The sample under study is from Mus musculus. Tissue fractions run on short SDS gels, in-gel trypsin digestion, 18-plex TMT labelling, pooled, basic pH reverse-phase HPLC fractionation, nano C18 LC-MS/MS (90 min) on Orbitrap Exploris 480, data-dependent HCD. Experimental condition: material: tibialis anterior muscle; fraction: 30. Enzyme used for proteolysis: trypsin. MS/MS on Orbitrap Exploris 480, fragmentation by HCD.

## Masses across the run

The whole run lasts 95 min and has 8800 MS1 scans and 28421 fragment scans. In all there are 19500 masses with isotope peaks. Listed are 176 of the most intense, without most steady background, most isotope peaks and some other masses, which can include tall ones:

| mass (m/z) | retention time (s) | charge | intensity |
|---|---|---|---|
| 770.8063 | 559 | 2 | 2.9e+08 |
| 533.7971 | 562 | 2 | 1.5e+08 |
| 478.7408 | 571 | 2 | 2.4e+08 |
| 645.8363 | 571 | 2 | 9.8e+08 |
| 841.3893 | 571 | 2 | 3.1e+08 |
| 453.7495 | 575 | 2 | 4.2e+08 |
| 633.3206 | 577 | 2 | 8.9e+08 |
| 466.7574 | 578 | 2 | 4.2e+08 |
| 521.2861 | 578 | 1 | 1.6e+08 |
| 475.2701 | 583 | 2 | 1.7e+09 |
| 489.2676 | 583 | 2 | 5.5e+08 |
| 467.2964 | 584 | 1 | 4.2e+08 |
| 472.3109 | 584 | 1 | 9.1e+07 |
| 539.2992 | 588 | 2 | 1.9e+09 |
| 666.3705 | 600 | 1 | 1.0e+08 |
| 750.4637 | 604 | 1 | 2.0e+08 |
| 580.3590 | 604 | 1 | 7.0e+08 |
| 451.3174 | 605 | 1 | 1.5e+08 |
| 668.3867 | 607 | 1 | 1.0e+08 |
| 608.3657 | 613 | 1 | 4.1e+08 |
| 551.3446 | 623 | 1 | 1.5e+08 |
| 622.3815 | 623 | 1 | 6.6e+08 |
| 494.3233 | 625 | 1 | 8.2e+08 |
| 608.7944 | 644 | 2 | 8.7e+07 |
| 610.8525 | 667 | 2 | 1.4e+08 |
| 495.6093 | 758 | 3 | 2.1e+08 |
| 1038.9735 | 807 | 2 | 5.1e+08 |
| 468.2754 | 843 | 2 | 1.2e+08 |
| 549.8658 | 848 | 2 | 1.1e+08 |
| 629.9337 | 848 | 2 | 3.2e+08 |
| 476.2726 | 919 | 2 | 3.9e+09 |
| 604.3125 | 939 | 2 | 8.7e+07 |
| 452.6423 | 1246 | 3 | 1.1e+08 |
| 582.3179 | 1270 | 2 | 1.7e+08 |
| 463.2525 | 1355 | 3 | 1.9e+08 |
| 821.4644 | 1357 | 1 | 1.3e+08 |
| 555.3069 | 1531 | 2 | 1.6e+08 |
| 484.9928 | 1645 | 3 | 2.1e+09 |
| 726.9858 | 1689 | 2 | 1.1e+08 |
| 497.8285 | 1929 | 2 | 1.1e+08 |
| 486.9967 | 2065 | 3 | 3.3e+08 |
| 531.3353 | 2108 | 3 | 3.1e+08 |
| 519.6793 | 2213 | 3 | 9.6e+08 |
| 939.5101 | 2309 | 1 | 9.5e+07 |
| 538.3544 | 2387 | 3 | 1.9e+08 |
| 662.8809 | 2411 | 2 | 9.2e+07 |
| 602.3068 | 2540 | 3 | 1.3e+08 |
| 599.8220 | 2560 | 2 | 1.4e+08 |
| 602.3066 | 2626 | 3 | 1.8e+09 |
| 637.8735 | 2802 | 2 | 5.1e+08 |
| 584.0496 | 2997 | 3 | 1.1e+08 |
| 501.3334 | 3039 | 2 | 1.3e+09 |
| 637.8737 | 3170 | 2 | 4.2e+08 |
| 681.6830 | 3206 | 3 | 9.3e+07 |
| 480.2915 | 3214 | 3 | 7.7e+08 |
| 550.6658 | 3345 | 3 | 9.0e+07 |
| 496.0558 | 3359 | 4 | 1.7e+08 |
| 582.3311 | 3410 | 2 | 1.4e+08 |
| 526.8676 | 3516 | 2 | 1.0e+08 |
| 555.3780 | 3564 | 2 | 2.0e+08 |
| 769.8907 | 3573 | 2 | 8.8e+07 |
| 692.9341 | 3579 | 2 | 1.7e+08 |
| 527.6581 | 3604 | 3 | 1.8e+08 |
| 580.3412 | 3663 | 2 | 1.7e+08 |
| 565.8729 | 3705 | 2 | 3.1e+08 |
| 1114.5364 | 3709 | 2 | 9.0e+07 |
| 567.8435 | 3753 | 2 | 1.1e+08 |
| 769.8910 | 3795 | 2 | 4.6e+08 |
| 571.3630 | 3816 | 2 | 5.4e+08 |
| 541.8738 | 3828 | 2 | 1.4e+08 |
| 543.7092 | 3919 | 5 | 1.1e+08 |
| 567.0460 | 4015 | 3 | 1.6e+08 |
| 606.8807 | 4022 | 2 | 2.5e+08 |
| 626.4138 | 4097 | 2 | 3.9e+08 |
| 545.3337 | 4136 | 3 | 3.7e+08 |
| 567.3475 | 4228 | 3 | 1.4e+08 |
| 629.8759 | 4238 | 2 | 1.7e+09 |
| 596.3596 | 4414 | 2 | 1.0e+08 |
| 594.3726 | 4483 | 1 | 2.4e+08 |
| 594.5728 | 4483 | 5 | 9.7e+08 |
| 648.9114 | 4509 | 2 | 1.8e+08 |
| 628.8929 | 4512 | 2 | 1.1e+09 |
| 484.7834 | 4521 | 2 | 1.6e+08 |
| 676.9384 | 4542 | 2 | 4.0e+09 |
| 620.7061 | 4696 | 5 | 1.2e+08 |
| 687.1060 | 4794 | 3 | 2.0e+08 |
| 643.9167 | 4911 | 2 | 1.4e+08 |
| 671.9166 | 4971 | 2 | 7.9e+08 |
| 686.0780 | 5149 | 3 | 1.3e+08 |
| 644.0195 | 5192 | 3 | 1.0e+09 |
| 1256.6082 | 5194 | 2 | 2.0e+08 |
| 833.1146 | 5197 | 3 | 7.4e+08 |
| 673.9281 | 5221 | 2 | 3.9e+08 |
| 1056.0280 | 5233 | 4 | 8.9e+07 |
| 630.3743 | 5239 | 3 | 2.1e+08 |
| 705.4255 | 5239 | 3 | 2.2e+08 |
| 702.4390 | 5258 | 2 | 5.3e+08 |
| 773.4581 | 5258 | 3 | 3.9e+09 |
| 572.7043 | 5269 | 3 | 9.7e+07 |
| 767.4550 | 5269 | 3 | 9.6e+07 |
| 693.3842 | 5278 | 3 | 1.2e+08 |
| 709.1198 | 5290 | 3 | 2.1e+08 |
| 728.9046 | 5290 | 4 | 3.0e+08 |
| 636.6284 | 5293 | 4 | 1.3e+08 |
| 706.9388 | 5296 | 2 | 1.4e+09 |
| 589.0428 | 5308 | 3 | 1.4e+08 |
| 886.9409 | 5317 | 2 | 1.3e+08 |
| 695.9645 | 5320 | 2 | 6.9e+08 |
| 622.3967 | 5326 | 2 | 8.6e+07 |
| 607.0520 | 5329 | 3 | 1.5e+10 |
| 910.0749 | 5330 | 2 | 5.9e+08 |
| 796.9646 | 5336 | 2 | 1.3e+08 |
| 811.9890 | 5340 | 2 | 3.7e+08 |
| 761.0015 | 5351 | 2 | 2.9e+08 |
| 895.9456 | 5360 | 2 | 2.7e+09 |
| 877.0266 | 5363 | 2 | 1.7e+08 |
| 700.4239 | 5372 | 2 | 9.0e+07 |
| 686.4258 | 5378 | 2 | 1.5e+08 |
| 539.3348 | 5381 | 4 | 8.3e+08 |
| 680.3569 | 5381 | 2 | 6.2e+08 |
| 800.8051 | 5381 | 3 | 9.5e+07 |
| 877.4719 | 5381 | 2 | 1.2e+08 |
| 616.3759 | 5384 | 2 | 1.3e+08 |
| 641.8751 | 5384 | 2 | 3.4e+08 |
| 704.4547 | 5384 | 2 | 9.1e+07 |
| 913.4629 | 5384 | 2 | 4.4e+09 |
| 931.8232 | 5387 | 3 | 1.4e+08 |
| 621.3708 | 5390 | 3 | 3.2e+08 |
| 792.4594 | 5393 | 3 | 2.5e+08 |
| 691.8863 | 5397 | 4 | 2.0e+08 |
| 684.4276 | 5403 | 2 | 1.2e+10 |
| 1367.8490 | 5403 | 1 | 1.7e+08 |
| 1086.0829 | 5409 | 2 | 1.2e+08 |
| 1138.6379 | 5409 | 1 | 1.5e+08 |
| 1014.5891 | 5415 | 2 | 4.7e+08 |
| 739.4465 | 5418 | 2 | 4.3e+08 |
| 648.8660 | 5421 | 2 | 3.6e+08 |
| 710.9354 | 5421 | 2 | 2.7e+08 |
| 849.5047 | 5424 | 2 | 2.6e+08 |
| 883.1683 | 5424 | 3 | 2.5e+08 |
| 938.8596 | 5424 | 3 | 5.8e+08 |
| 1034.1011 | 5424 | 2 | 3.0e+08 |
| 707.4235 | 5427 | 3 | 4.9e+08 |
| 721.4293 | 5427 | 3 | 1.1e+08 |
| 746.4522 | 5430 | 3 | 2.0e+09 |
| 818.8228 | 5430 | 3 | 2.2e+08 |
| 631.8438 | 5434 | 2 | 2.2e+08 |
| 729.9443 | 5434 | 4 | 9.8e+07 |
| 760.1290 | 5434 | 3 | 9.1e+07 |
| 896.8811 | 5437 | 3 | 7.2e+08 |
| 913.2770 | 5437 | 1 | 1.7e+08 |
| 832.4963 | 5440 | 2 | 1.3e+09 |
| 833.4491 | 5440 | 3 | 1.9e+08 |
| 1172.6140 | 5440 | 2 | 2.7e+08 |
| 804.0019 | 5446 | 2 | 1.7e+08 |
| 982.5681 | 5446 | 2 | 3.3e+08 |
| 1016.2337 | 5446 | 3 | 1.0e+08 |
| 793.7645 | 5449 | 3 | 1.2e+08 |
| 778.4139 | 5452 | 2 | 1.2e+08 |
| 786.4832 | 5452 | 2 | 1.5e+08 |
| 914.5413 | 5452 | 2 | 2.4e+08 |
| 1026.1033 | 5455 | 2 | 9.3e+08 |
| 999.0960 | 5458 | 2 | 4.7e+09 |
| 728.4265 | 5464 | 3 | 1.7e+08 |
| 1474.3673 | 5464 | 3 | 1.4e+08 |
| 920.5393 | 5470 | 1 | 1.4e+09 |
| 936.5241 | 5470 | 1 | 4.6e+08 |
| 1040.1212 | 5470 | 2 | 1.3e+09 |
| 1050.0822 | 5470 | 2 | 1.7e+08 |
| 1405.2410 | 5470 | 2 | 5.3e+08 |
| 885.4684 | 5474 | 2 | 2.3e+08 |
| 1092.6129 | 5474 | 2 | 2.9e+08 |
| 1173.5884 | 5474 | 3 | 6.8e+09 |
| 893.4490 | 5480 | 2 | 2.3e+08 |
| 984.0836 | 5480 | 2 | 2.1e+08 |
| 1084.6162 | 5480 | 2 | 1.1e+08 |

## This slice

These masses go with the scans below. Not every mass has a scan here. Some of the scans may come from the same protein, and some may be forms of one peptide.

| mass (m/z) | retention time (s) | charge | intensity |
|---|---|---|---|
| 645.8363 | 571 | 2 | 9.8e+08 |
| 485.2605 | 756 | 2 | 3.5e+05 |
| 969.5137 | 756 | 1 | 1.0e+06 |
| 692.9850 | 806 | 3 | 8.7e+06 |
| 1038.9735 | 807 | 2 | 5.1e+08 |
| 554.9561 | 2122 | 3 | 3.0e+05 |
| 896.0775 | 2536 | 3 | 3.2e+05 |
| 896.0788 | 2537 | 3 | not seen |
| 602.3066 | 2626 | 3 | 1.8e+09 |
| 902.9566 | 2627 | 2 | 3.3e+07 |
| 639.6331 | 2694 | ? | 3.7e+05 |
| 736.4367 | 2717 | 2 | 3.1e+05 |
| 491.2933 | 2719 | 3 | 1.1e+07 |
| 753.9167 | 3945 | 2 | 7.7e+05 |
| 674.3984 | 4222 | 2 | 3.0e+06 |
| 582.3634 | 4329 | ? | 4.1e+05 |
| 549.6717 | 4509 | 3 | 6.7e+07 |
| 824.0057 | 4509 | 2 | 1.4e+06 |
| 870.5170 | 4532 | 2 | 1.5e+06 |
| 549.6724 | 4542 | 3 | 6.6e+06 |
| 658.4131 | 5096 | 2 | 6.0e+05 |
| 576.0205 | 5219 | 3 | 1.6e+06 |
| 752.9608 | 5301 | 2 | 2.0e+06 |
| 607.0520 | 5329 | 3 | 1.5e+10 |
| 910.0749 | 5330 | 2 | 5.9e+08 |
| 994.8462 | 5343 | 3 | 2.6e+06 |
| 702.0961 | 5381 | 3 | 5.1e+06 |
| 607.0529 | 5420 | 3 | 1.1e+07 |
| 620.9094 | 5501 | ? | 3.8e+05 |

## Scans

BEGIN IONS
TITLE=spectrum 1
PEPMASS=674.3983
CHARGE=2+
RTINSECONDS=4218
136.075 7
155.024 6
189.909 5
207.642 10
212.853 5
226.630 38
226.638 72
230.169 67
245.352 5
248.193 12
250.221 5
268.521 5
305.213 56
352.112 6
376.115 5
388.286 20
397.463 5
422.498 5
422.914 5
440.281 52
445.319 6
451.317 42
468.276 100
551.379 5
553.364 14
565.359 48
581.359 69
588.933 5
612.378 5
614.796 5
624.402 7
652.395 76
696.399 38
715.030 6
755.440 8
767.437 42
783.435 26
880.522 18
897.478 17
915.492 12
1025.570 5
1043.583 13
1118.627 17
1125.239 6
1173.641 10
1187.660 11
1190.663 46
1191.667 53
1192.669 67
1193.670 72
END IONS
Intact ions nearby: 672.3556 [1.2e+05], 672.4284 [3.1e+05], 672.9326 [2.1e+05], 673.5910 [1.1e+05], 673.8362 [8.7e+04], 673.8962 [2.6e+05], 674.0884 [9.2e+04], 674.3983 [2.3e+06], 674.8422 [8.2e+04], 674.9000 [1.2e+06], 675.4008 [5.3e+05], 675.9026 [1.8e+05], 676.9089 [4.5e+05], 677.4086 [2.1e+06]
Marked peaks: -
Rank 1: unassigned

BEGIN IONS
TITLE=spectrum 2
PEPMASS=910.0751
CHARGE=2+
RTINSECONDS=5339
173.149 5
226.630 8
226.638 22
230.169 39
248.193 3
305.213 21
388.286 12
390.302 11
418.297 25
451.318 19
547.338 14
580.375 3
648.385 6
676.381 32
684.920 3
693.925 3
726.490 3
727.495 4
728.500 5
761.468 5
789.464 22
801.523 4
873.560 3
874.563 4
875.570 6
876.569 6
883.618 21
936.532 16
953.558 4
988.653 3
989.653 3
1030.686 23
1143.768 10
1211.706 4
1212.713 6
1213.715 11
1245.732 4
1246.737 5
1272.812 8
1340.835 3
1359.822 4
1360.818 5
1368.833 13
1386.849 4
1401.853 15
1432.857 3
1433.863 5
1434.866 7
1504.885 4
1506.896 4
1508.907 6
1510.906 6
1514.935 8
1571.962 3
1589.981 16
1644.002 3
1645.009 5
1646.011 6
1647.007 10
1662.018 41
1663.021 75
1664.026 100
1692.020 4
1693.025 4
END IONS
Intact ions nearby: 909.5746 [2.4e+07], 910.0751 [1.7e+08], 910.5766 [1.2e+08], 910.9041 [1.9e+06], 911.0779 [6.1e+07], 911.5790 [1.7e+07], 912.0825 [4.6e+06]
Marked peaks: 305.213 -> intact tag; 390.302 -> a1; 418.297 -> b1; 451.318 -> y1; 547.338 -> b2; 648.385 -> a3; 676.381 -> b3; 684.920 -> b6++; 761.468 -> a4; 789.464 -> b4; 883.618 -> y2; 936.532 -> b5; 1030.686 -> y3; 1143.768 -> y4; 1272.812 -> y5; 1340.835 -> a6; 1368.833 -> b6; 1401.853 -> y6
Rank 1: (+304.21)-IEEIFK(+304.21)K(+304.21) (confidence 99%)

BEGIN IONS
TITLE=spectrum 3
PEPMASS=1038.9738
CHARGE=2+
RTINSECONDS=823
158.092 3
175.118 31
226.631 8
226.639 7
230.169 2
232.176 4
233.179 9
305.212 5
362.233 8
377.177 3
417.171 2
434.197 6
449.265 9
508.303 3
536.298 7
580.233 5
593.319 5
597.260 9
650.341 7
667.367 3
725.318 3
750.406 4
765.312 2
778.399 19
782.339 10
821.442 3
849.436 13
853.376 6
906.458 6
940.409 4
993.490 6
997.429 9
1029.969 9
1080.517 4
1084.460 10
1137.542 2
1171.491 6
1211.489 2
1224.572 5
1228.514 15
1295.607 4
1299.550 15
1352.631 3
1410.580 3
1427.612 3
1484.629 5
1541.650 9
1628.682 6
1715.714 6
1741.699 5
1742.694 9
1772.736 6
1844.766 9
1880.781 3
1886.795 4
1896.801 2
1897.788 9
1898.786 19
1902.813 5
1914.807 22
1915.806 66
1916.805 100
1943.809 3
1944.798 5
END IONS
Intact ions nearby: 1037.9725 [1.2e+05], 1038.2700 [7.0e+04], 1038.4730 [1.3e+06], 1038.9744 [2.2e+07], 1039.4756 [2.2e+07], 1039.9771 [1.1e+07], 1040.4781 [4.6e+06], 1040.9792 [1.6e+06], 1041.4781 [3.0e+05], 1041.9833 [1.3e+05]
Marked peaks: 158.092 -> y1-NH3; 175.118 -> y1; 305.212 -> intact tag; 362.233 -> b1; 377.177 -> y3; 417.171 -> y4-NH3; 434.197 -> y4; 449.265 -> b2; 508.303 -> a3; 536.298 -> b3; 580.233 -> y5-NH3; 593.319 -> b4; 597.260 -> y5; 650.341 -> b5; 725.318 -> y6; 750.406 -> a6; 765.312 -> y7-NH3; 778.399 -> b6; 782.339 -> y7; 821.442 -> a7; 849.436 -> b7; 853.376 -> y8; 906.458 -> b8; 940.409 -> y9; 993.490 -> b9; 997.429 -> y10; 1029.969 -> parent-H2O++; 1080.517 -> b10; 1084.460 -> y11; 1137.542 -> b11; 1171.491 -> y12; 1211.489 -> y13-NH3; 1224.572 -> b12; 1228.514 -> y13; 1295.607 -> b13; 1299.550 -> y14; 1352.631 -> b14; 1410.580 -> y15-NH3; 1427.612 -> y15; 1484.629 -> y16; 1541.650 -> y17; 1628.682 -> y18; 1715.714 -> y19
Rank 1: (+304.21)-GSSGGQAGSSGSAGQYGSDR (confidence 99%)

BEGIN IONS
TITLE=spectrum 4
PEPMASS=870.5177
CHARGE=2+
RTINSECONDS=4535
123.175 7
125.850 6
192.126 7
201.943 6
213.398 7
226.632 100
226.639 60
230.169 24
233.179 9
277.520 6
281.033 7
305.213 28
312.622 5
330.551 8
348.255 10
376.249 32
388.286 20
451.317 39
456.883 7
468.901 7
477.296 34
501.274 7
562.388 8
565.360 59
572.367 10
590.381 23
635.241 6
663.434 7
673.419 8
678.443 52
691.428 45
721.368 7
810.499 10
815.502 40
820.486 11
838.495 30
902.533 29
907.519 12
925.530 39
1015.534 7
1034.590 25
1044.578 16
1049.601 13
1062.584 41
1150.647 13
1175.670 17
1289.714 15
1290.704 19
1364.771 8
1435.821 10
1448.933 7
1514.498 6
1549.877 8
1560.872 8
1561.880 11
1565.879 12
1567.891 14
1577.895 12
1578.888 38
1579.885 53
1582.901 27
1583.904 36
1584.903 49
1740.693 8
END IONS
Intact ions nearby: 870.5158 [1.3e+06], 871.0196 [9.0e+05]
Marked peaks: 305.213 -> intact tag; 348.255 -> a1; 376.249 -> b1; 451.317 -> y1; 477.296 -> b2; 562.388 -> a3; 565.360 -> y2; 572.367 -> b3-H2O; 590.381 -> b3; 663.434 -> a4; 673.419 -> b4-H2O; 678.443 -> y3; 691.428 -> b4; 810.499 -> a5; 815.502 -> y4; 820.486 -> b5-H2O; 838.495 -> b5; 902.533 -> y5; 907.519 -> b6-H2O; 925.530 -> b6; 1034.590 -> a7; 1044.578 -> b7-H2O; 1049.601 -> y6; 1062.584 -> b7; 1150.647 -> y7; 1175.670 -> b8; 1289.714 -> b9; 1364.771 -> y9
Rank 1: (+304.21)-ATLTFSHLNK(+304.21) (confidence 99%)

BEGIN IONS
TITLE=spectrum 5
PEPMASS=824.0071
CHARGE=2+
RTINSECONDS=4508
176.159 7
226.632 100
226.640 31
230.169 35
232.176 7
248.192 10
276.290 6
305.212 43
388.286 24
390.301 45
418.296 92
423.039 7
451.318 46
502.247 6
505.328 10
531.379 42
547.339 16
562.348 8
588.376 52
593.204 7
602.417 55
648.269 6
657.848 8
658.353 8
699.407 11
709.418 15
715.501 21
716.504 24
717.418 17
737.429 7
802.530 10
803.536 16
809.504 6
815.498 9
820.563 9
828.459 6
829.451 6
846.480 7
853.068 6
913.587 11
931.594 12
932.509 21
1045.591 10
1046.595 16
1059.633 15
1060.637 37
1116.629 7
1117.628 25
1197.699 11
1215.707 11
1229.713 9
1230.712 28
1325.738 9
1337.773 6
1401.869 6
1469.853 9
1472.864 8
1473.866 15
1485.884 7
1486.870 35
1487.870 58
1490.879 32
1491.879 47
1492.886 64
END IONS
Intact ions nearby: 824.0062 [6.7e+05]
Marked peaks: 305.212 -> intact tag; 390.301 -> a1; 418.296 -> b1; 451.318 -> y1; 531.379 -> b2; 588.376 -> y2; 602.417 -> b3; 699.407 -> y3-H2O; 715.501 -> b4; 717.418 -> y3; 802.530 -> b5; 815.498 -> parent-NH3++; 932.509 -> y5; 1045.591 -> y6; 1059.633 -> b7; 1116.629 -> y7; 1229.713 -> y8
Rank 1: (+304.21)-LLALSQEHK(+304.21) (confidence 99%)

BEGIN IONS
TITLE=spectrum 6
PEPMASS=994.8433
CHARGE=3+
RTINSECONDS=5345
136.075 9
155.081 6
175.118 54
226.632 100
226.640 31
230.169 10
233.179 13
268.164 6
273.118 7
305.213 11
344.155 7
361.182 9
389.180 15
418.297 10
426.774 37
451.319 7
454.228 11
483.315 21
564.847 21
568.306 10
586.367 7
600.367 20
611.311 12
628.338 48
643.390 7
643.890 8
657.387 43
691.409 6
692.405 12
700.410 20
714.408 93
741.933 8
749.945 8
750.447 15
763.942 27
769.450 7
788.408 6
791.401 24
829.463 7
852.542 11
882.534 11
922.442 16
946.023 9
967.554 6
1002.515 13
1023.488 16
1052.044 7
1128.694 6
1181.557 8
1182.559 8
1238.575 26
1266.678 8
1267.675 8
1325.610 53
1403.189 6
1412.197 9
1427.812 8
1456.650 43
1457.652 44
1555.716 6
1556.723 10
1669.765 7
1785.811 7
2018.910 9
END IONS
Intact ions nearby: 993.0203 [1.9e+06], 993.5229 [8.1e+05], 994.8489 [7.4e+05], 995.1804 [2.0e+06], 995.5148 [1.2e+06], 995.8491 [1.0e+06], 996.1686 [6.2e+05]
Marked peaks: 136.075 -> immonium Y; 155.081 -> int(PG); 175.118 -> y1; 268.164 -> int(PGI); 273.118 -> y2-NH3; 305.213 -> intact tag; 344.155 -> y3-NH3; 361.182 -> y3; 426.774 -> b2++; 454.228 -> int(PGIAD); 483.315 -> b3++; 564.847 -> b4++; 600.367 -> b5++; 611.311 -> y6-NH3; 628.338 -> y6; 657.387 -> b6++; 714.408 -> b7++; 763.942 -> b8++; 791.401 -> y7; 829.463 -> b9++; 852.542 -> b2; 922.442 -> y8; 1023.488 -> y9; 1128.694 -> b4; 1181.557 -> y11; 1182.559 -> y11 13C; 1238.575 -> y12; 1325.610 -> y13; 1427.812 -> b7; 1456.650 -> y14; 1457.652 -> y14 13C; 1555.716 -> y15; 1556.723 -> y15 13C; 1669.765 -> y16
Rank 1: (+304.21)-K(+304.21)DLYANNVMSGGTTMYPGIADR (confidence 99%)

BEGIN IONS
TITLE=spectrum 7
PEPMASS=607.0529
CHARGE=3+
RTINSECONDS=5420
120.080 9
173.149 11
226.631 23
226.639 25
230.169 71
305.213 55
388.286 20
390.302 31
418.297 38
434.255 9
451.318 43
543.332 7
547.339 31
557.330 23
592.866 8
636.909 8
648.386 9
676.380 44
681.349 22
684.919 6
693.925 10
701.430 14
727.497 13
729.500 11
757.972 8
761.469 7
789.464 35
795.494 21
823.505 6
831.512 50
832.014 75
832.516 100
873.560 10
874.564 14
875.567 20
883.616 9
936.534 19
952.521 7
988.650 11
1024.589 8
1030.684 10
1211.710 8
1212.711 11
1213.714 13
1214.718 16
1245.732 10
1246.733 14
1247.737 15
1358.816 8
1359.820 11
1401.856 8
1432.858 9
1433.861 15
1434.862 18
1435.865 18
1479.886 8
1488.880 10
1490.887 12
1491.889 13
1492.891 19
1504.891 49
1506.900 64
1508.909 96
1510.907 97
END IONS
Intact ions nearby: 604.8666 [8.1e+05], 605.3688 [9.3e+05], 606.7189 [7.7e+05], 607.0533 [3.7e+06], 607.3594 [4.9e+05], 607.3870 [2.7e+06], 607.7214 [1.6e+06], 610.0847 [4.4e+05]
Same neutral mass as scan 2, in a different charge state. Recurring here: scan 2's b3, b4, b5, b6++, y1, y2, y3 and y6.
Marked peaks: 120.080 -> immonium F; 305.213 -> intact tag; 390.302 -> a1; 418.297 -> b1; 451.318 -> y1; 547.339 -> b2; 636.909 -> y5++; 648.386 -> a3; 676.380 -> b3; 684.919 -> b6++; 701.430 -> y6++; 761.469 -> a4; 789.464 -> b4; 883.616 -> y2; 936.534 -> b5; 1030.684 -> y3; 1401.856 -> y6
Rank 1: (+304.21)-IEEIFK(+304.21)K(+304.21) (confidence 99%)

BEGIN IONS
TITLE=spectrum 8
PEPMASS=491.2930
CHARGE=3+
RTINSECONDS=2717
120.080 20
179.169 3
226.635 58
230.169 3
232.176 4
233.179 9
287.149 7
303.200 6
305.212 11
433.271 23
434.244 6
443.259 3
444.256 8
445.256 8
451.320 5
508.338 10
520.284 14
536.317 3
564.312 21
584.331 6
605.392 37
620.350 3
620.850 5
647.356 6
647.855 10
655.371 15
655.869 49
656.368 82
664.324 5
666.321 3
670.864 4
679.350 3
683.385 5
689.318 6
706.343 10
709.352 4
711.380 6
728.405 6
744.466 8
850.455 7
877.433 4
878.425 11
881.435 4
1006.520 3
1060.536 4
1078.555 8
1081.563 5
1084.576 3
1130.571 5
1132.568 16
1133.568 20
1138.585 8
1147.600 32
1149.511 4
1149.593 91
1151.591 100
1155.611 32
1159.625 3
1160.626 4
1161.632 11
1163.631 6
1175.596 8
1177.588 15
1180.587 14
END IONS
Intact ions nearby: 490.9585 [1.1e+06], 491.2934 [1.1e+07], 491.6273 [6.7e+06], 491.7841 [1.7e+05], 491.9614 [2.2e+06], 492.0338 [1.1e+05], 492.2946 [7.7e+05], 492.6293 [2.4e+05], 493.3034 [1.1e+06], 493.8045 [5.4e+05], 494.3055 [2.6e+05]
Marked peaks: 120.080 -> immonium F; 303.200 -> y3++; 305.212 -> intact tag; 433.271 -> b1; 434.244 -> b4++; 451.320 -> y1; 508.338 -> y2; 536.317 -> a2; 564.312 -> b2; 605.392 -> y3; 683.385 -> a3; 711.380 -> b3; 744.466 -> y4-NH3; 850.455 -> b4-NH3
Rank 1: (+304.21)-QMFRPGK(+304.21) (confidence 99%)

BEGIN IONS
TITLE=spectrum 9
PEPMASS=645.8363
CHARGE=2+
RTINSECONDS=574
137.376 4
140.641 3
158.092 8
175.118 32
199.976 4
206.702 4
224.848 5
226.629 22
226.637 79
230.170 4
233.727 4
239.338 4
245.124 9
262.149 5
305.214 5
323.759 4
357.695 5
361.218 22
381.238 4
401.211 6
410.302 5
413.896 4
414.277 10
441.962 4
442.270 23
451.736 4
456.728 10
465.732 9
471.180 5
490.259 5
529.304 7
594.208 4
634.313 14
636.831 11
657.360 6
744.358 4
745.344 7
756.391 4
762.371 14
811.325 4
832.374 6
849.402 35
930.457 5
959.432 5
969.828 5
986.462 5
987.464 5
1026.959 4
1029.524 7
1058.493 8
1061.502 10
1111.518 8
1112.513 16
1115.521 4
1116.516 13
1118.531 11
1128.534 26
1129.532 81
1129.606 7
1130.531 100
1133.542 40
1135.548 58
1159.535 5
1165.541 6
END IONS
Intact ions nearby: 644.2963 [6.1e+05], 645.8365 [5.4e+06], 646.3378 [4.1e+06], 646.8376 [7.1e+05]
Marked peaks: 158.092 -> y1-NH3; 175.118 -> y1; 245.124 -> y2-NH3; 262.149 -> y2; 305.214 -> intact tag; 357.695 -> b4++; 361.218 -> y3; 401.211 -> b5++; 414.277 -> a1; 442.270 -> b1; 456.728 -> b6-H2O++; 465.732 -> b6++; 490.259 -> y4; 529.304 -> b2; 634.313 -> y6; 636.831 -> parent-H2O++; 657.360 -> b3; 744.358 -> y7-H2O; 745.344 -> y7-NH3; 762.371 -> y7; 832.374 -> y8-NH3; 849.402 -> y8; 930.457 -> b6; 1029.524 -> b7
Rank 1: (+304.21)-HSQGSEVSR (confidence 99%)

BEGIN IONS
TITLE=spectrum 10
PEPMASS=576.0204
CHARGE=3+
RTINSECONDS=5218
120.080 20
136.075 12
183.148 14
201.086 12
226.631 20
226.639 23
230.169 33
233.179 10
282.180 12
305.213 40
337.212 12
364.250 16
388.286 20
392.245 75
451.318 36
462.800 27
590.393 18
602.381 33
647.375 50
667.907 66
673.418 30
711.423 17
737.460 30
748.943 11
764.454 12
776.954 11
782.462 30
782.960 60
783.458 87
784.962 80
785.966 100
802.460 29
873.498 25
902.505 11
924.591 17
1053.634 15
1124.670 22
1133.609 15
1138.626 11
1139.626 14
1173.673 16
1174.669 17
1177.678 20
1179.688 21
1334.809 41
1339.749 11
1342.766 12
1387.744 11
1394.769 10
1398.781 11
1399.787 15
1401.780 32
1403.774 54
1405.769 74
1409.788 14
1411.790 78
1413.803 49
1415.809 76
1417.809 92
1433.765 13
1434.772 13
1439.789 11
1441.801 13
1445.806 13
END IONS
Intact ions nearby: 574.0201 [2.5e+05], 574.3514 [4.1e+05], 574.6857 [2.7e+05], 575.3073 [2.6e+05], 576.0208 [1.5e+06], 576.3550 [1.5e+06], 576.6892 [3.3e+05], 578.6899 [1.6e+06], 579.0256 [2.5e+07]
Marked peaks: 120.080 -> immonium F; 282.180 -> int(PIA); 305.213 -> intact tag; 364.250 -> a1; 392.245 -> b1; 451.318 -> y1; 462.800 -> y5++; 590.393 -> y2-NH3; 602.381 -> b3; 667.907 -> y9++; 673.418 -> b4; 737.460 -> y3-NH3; 802.460 -> b5; 873.498 -> b6; 924.591 -> y5; 1053.634 -> y6; 1124.670 -> y7; 1334.809 -> y9
Rank 1: (+304.21)-SPIAEAVFRK(+304.21) (confidence 99%)

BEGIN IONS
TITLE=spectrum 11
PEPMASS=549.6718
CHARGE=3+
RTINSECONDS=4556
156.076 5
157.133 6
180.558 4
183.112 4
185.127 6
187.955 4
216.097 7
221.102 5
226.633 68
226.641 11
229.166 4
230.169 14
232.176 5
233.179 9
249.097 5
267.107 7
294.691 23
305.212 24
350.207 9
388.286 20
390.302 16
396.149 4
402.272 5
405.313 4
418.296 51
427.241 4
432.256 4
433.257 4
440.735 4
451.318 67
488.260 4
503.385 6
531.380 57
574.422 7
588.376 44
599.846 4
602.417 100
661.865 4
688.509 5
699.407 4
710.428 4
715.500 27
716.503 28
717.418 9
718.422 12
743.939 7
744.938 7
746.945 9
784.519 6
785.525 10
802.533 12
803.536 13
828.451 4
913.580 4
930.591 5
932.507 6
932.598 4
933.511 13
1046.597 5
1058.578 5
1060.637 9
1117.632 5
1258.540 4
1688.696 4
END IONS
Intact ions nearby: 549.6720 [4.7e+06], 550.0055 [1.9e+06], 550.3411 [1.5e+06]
The same neutral mass as scan 5, at another charge. The peaks in common include scan 5's b2, b3, b4, b5, y1, y2, y3 and y5.
Marked peaks: 157.133 -> int(LA-CO); 185.127 -> int(LA); 216.097 -> int(SQ); 249.097 -> int(EH-H2O); 267.107 -> int(EH); 294.691 -> y2++; 305.212 -> intact tag; 350.207 -> y3-H2O++; 390.302 -> a1; 418.296 -> b1; 451.318 -> y1; 503.385 -> a2; 531.380 -> b2; 574.422 -> a3; 588.376 -> y2; 602.417 -> b3; 699.407 -> y3-H2O; 715.500 -> b4; 717.418 -> y3; 784.519 -> b5-H2O; 802.533 -> b5; 828.451 -> y4-NH3; 930.591 -> b6; 932.507 -> y5
Rank 1: (+304.21)-LLALSQEHK(+304.21) (confidence 99%)

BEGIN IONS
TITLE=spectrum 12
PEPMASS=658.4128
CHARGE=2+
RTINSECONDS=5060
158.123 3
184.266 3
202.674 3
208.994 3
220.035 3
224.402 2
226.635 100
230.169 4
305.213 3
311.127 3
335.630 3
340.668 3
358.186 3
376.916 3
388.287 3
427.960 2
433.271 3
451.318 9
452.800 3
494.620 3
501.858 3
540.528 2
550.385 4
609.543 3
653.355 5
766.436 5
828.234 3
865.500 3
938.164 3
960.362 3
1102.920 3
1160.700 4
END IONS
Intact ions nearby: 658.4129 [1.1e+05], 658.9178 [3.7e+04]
Marked peaks: -
Rank 1: unknown

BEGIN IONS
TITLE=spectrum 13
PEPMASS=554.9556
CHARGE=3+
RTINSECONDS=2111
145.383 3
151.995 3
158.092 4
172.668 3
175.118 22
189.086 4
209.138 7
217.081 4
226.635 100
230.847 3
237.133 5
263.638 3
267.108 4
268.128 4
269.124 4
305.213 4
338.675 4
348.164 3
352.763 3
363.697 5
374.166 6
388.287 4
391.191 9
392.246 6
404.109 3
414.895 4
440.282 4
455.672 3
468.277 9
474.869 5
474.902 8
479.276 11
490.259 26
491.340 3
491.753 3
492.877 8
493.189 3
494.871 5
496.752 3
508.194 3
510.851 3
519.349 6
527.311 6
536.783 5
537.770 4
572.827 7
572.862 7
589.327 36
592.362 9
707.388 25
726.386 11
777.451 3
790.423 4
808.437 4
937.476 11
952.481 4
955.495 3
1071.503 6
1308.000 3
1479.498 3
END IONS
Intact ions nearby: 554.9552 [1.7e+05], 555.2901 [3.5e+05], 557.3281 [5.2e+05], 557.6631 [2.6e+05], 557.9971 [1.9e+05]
Marked peaks: 158.092 -> y1-NH3; 175.118 -> y1; 189.086 -> int(DT-CO); 209.138 -> int(HV-CO); 217.081 -> int(DT); 237.133 -> int(HV); 267.108 -> int(EH); 305.213 -> intact tag; 363.697 -> y6++; 374.166 -> y3-NH3; 391.191 -> y3; 392.246 -> b1; 479.276 -> b2; 490.259 -> y4; 537.770 -> b7++; 589.327 -> y5; 592.362 -> b3; 707.388 -> b4; 726.386 -> y6; 790.423 -> b5-H2O; 808.437 -> b5; 937.476 -> b6; 1071.503 -> y9
Rank 1: (+304.21)-SSIDTEHVVSER (confidence 99%)

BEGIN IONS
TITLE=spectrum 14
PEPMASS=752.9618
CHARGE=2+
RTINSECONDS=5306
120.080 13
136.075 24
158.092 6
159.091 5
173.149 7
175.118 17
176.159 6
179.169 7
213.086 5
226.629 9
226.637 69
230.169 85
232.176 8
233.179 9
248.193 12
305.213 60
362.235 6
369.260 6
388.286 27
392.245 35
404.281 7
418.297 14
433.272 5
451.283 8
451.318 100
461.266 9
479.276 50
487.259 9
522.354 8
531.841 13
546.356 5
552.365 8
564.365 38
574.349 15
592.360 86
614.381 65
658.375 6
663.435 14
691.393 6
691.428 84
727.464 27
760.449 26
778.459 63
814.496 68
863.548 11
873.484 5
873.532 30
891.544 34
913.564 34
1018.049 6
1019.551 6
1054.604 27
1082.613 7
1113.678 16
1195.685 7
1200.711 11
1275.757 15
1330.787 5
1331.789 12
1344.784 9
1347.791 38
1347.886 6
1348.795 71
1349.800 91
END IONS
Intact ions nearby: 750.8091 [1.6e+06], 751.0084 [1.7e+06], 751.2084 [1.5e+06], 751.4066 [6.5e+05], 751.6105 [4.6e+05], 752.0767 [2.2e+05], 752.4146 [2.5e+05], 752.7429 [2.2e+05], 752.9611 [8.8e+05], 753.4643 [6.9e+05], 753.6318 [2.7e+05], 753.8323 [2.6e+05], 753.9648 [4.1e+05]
Marked peaks: 136.075 -> immonium Y; 305.213 -> intact tag; 392.245 -> b1; 451.283 -> a2; 451.318 -> y1; 461.266 -> b2-H2O; 479.276 -> b2; 564.365 -> a3; 574.349 -> b3-H2O; 592.360 -> b3; 614.381 -> y2; 663.435 -> a4; 691.428 -> b4; 727.464 -> y3; 760.449 -> b5-H2O; 778.459 -> b5; 814.496 -> y4; 863.548 -> a6; 873.532 -> b6-H2O; 891.544 -> b6; 913.564 -> y5; 1054.604 -> b7; 1113.678 -> y7
Rank 1: (+304.21)-SSIVSLYK(+304.21) (confidence 99%)

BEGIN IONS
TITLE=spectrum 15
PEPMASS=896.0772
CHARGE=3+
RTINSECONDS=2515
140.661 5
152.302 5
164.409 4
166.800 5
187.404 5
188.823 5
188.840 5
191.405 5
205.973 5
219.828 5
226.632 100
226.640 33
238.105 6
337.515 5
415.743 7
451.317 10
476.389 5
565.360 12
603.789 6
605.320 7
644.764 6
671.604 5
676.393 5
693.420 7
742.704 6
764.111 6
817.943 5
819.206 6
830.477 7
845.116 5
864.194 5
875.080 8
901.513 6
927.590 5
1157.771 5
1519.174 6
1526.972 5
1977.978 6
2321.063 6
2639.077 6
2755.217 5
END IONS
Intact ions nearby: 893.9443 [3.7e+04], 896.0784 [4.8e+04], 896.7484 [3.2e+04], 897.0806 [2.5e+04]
Marked peaks: 415.743 -> y4++; 451.317 -> y1; 565.360 -> y2; 605.320 -> b3; 676.393 -> y3-NH3; 693.420 -> y3; 830.477 -> y4; 901.513 -> y5
Rank 1: (+304.21)-GQDM(+15.99)ETEGGGDSWDAHQNK(+304.21) (confidence 90%)

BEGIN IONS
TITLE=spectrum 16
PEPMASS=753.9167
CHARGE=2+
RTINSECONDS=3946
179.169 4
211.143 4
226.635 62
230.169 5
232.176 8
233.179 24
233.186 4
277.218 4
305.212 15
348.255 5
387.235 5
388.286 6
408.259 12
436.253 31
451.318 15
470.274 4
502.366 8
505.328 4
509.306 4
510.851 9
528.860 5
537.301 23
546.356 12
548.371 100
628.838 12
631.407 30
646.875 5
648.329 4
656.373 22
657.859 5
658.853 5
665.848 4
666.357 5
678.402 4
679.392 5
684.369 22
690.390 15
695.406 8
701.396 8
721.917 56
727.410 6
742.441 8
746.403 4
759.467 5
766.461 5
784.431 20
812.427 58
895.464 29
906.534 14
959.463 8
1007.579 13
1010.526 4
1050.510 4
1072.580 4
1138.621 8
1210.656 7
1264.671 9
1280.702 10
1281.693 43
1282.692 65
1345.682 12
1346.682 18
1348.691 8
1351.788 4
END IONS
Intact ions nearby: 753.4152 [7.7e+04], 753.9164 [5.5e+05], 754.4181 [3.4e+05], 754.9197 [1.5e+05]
Marked peaks: 305.212 -> intact tag; 408.259 -> a1; 436.253 -> b1; 451.318 -> y1; 509.306 -> a2; 537.301 -> b2; 548.371 -> y2; 631.407 -> y3-CH4SO; 656.373 -> a3; 666.357 -> b3-H2O; 684.369 -> b3; 695.406 -> y3; 721.917 -> parent-CH4SO++; 759.467 -> y4-CH4SO; 784.431 -> a4; 812.427 -> b4; 895.464 -> b5-CH4SO; 906.534 -> y5-CH4SO; 959.463 -> b5; 1007.579 -> y6-CH4SO
Rank 1: (+304.21)-MTFQM(+15.99)PK(+304.21) (confidence 99%)

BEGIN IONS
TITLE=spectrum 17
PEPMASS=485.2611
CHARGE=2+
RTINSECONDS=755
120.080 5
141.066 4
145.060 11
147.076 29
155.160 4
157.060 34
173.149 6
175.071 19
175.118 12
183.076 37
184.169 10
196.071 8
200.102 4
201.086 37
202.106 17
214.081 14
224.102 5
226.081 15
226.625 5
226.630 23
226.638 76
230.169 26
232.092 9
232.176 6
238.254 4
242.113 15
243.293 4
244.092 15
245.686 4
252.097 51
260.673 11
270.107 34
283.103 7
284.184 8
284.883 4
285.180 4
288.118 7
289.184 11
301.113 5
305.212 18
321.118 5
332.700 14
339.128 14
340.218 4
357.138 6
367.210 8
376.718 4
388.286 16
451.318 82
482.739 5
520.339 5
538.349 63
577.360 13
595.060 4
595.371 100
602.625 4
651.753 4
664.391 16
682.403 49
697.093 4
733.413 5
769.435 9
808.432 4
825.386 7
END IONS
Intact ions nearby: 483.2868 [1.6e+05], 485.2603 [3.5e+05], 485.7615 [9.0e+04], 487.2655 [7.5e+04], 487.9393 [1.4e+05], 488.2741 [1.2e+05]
Marked peaks: 145.060 -> int(SG); 147.076 -> int(SS-CO); 157.060 -> int(SS-H2O); 175.071 -> int(SS); 183.076 -> b2-H2O; 201.086 -> b2; 214.081 -> int(SSG-H2O); 232.092 -> int(SSG); 270.107 -> b3-H2O; 288.118 -> b3; 305.212 -> intact tag; 332.700 -> y4-H2O++; 357.138 -> b4-H2O; 451.318 -> y1; 520.339 -> y2-H2O; 538.349 -> y2; 577.360 -> y3-H2O; 595.371 -> y3; 664.391 -> y4-H2O; 682.403 -> y4; 769.435 -> y5
Rank 1: (+42.01)-ASSSGSK(+304.21) (confidence 99%)

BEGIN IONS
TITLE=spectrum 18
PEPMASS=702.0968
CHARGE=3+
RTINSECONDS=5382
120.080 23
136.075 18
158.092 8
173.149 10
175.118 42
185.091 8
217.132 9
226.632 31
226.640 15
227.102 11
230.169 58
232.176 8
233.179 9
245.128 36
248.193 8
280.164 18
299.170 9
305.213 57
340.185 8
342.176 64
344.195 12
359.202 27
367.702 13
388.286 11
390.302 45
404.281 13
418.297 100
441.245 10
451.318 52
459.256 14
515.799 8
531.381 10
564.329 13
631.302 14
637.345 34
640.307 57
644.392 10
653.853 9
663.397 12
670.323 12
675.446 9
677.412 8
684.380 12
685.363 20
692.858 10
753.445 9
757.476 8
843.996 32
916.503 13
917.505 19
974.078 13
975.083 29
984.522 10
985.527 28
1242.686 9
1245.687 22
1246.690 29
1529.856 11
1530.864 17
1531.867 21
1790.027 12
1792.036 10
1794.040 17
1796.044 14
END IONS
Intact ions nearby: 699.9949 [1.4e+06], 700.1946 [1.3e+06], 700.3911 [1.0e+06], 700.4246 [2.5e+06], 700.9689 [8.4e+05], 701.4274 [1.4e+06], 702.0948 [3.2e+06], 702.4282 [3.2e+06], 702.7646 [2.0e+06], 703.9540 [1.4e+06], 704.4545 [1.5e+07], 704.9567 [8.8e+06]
Marked peaks: 120.080 -> immonium F; 305.213 -> intact tag; 340.185 -> int(PEL); 390.302 -> a1; 418.297 -> b1; 451.318 -> y1; 644.392 -> b3; 757.476 -> b4; 843.996 -> y9++
Rank 1: (+304.21)-LPELFETSK(+304.21)K(+304.21) (confidence 50%)

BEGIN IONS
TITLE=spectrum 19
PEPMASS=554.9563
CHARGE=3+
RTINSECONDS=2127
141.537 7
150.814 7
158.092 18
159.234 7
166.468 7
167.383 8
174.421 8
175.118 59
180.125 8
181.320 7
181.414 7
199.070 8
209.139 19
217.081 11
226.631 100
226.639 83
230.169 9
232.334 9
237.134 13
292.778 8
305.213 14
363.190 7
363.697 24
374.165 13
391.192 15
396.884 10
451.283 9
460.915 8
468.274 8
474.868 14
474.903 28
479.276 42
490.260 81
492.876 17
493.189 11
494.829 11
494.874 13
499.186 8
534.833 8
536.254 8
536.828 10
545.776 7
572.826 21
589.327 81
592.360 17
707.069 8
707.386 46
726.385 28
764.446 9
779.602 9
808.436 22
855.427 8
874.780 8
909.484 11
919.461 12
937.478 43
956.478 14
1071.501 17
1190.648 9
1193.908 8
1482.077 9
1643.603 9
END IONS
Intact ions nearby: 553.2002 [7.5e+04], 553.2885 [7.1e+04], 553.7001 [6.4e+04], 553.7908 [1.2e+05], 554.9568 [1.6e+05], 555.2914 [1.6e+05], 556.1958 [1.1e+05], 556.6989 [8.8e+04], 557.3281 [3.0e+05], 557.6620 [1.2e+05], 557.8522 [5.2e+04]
Same precursor as scan 13 and at about the same time. Shared peaks include that scan's b6, y1, y3, y4, y5, y6, y6++ and y9.
Marked peaks: 158.092 -> y1-NH3; 175.118 -> y1; 199.070 -> int(DT-H2O); 209.139 -> int(HV-CO); 217.081 -> int(DT); 237.134 -> int(HV); 305.213 -> intact tag; 363.697 -> y6++; 374.165 -> y3-NH3; 391.192 -> y3; 451.283 -> a2; 479.276 -> b2; 490.260 -> y4; 536.254 -> y9++; 589.327 -> y5; 592.360 -> b3; 707.386 -> b4; 726.385 -> y6; 808.436 -> b5; 855.427 -> y7; 909.484 -> a6; 919.461 -> b6-H2O; 937.478 -> b6; 956.478 -> y8; 1071.501 -> y9
Rank 1: (+304.21)-SSIDTEHVVSER (confidence 99%)

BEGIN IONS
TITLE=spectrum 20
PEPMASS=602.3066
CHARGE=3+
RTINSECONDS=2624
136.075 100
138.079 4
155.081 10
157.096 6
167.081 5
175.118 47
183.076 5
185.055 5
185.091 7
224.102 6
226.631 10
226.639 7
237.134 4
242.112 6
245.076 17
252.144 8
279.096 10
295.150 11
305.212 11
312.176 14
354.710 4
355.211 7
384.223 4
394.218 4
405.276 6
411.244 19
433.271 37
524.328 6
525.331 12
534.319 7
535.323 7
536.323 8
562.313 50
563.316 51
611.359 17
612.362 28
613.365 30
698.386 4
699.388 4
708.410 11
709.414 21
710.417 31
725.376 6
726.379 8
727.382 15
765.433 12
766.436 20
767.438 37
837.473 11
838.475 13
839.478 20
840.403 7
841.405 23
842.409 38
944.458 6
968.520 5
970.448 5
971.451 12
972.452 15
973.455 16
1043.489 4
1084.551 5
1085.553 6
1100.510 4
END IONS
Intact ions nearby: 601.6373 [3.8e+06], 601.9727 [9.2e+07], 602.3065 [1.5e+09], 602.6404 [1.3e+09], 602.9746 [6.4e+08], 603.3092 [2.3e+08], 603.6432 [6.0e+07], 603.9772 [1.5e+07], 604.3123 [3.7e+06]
Marked peaks: 136.075 -> immonium Y; 175.118 -> y1; 224.102 -> int(GPS-H2O); 242.112 -> int(GPS); 295.150 -> y2-NH3; 305.212 -> intact tag; 312.176 -> y2; 354.710 -> y6++; 394.218 -> y3-NH3; 405.276 -> a1; 411.244 -> y3; 433.271 -> b1; 524.328 -> y4; 534.319 -> a2; 562.313 -> b2; 611.359 -> y5; 708.410 -> y6; 725.376 -> b3; 765.433 -> y7; 840.403 -> b4
Rank 1: (+304.21)-QEYDEAGPSIVHR (confidence 99%)

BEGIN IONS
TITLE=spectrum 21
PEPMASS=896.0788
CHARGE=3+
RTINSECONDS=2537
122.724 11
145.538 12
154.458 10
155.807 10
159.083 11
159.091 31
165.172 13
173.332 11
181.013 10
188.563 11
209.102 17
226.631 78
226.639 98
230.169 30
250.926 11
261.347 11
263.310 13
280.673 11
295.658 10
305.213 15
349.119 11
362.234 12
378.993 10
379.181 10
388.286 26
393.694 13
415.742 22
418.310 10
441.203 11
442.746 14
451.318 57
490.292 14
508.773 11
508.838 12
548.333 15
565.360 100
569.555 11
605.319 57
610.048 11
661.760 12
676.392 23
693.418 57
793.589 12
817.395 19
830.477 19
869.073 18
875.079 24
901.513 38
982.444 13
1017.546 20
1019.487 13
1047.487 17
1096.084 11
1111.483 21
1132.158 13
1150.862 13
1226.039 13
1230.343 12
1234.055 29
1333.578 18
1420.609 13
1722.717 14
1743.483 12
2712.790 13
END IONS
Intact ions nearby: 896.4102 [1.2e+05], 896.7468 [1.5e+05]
Same precursor as scan 15 and at about the same time. Shared peaks include scan 15's b3, y1, y2, y3, y4, y4++ and y5.
Marked peaks: 159.091 -> immonium W; 305.213 -> intact tag; 362.234 -> b1; 415.742 -> y4++; 442.746 -> y5-NH3++; 451.318 -> y1; 490.292 -> b2; 508.773 -> y6++; 548.333 -> y2-NH3; 565.360 -> y2; 605.319 -> b3; 676.392 -> y3-NH3; 693.418 -> y3; 817.395 -> b5-CH4SO; 830.477 -> y4; 901.513 -> y5; 982.444 -> b6; 1047.487 -> b7-CH4SO; 1111.483 -> b7; 1333.578 -> b11-CH4SO; 1420.609 -> b12-CH4SO
Rank 1: (+304.21)-GQDM(+15.99)ETEGGGDSWDAHQNK(+304.21) (confidence 99%)

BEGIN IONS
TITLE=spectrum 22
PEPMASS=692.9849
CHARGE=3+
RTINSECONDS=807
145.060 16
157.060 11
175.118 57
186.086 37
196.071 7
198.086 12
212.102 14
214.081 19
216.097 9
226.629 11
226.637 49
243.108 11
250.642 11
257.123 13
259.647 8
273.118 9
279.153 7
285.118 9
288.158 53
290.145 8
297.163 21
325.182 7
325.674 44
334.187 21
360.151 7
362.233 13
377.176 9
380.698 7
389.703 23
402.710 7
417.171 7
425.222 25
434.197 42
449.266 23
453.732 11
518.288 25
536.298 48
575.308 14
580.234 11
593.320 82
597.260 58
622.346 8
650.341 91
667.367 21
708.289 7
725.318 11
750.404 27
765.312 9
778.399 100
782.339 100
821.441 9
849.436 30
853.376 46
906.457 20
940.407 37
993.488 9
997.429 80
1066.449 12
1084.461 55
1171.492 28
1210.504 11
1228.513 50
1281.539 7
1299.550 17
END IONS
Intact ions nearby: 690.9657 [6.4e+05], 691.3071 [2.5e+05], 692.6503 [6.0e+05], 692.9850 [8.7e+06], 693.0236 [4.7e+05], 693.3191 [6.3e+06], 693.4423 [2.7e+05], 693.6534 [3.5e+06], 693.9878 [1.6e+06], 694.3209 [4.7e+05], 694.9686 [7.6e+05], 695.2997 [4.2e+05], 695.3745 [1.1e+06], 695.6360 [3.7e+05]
The same neutral mass as scan 3, in a different charge state and at about the same time. Shared peaks include scan 3's y7, y8, y9, y10, y11, y12, y13 and y14.
Marked peaks: 145.060 -> int(SG); 175.118 -> y1; 186.086 -> int(GQ); 198.086 -> int(AGS-H2O); 216.097 -> int(AGS); 243.108 -> int(GGQ); 257.123 -> int(GQA); 273.118 -> y2-NH3; 290.145 -> y2; 360.151 -> y3-NH3; 362.233 -> b1; 377.176 -> y3; 417.171 -> y4-NH3; 434.197 -> y4; 449.266 -> b2; 518.288 -> b3-H2O; 536.298 -> b3; 575.308 -> b4-H2O; 580.234 -> y5-NH3; 593.320 -> b4; 597.260 -> y5; 622.346 -> a5; 650.341 -> b5; 708.289 -> y6-NH3; 725.318 -> y6; 750.404 -> a6; 765.312 -> y7-NH3; 778.399 -> b6; 782.339 -> y7; 821.441 -> a7; 849.436 -> b7; 853.376 -> y8; 906.457 -> b8; 940.407 -> y9; 993.488 -> b9; 997.429 -> y10; 1066.449 -> y11-H2O; 1084.461 -> y11; 1171.492 -> y12; 1210.504 -> y13-H2O; 1228.513 -> y13; 1281.539 -> y14-H2O; 1299.550 -> y14
Rank 1: (+304.21)-GSSGGQAGSSGSAGQYGSDR (confidence 99%)

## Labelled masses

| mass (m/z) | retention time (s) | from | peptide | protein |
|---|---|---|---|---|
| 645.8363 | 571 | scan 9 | (+304.21)-HSQGSEVSR | Myom1 |
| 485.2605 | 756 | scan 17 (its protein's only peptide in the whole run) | (+42.01)-ASSSGSK(+304.21) | Csnk1a1 (rests on one peptide) |
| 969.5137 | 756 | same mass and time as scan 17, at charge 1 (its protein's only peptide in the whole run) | (+42.01)-ASSSGSK(+304.21) | Csnk1a1 (rests on one peptide) |
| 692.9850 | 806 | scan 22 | (+304.21)-GSSGGQAGSSGSAGQYGSDR | Myoz1 |
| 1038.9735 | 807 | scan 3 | (+304.21)-GSSGGQAGSSGSAGQYGSDR | Myoz1 |
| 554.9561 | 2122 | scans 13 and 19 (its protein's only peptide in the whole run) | (+304.21)-SSIDTEHVVSER | Akap9 (rests on one peptide) |
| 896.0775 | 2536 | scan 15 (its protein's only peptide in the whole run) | (+304.21)-GQDM(+15.99)ETEGGGDSWDAHQNK(+304.21) | Tmed2 (rests on one peptide) |
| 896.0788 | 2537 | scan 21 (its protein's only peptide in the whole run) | (+304.21)-GQDM(+15.99)ETEGGGDSWDAHQNK(+304.21) | Tmed2 (rests on one peptide) |
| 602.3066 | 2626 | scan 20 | (+304.21)-QEYDEAGPSIVHR | Acta1 (or a close relative) |
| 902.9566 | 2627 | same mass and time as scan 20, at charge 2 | (+304.21)-QEYDEAGPSIVHR | Acta1 (or a close relative) |
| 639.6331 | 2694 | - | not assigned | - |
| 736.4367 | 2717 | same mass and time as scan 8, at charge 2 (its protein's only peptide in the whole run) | (+304.21)-QMFRPGK(+304.21) | Synpo2l (rests on one peptide) |
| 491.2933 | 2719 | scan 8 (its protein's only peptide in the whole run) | (+304.21)-QMFRPGK(+304.21) | Synpo2l (rests on one peptide) |
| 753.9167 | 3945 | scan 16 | (+304.21)-MTFQM(+15.99)PK(+304.21) | Myoz1 |
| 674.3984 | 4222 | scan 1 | not assigned | - |
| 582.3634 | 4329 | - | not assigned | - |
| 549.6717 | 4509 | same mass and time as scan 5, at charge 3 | (+304.21)-LLALSQEHK(+304.21) | Myom1 |
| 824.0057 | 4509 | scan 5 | (+304.21)-LLALSQEHK(+304.21) | Myom1 |
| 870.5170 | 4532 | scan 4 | (+304.21)-ATLTFSHLNK(+304.21) | Myom1 |
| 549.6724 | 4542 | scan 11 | (+304.21)-LLALSQEHK(+304.21) | Myom1 |
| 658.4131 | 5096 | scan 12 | not assigned | - |
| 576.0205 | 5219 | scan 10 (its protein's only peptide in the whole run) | (+304.21)-SPIAEAVFRK(+304.21) | Acp1 (rests on one peptide) |
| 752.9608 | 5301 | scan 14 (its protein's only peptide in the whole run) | (+304.21)-SSIVSLYK(+304.21) | Slc9a2 (or a close relative) (rests on one peptide) |
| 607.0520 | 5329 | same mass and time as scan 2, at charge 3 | (+304.21)-IEEIFK(+304.21)K(+304.21) | Ckm |
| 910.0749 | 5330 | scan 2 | (+304.21)-IEEIFK(+304.21)K(+304.21) | Ckm |
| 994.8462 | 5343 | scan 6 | (+304.21)-K(+304.21)DLYANNVMSGGTTMYPGIADR | Acta1 |
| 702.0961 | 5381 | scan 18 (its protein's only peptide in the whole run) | (+304.21)-LPELFETSK(+304.21)K(+304.21) (uncertain) | Igbp1, if the peptide is right (rests on one peptide) |
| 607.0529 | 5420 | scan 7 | (+304.21)-IEEIFK(+304.21)K(+304.21) | Ckm |
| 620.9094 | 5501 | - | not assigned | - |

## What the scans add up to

- Scans 3, 16 and 22: 2 peptides of Myozenin-1 (Myoz1, Q9JK37). These scans cover residues 110-129 and 235-241 of its 296 residues.
- Scans 4, 5, 9 and 11: 3 peptides of Myomesin-1 (Myom1, Q62234). These scans cover residues 87-95, 445-454 and 1214-1222 of its 1667 residues.
- Scans 6 and 20: 2 peptides of Actin, alpha skeletal muscle (Acta1, P68134). These scans cover residues 293-314 and 362-374 of its 377 residues. 1 of the peptides could also come from a close relative.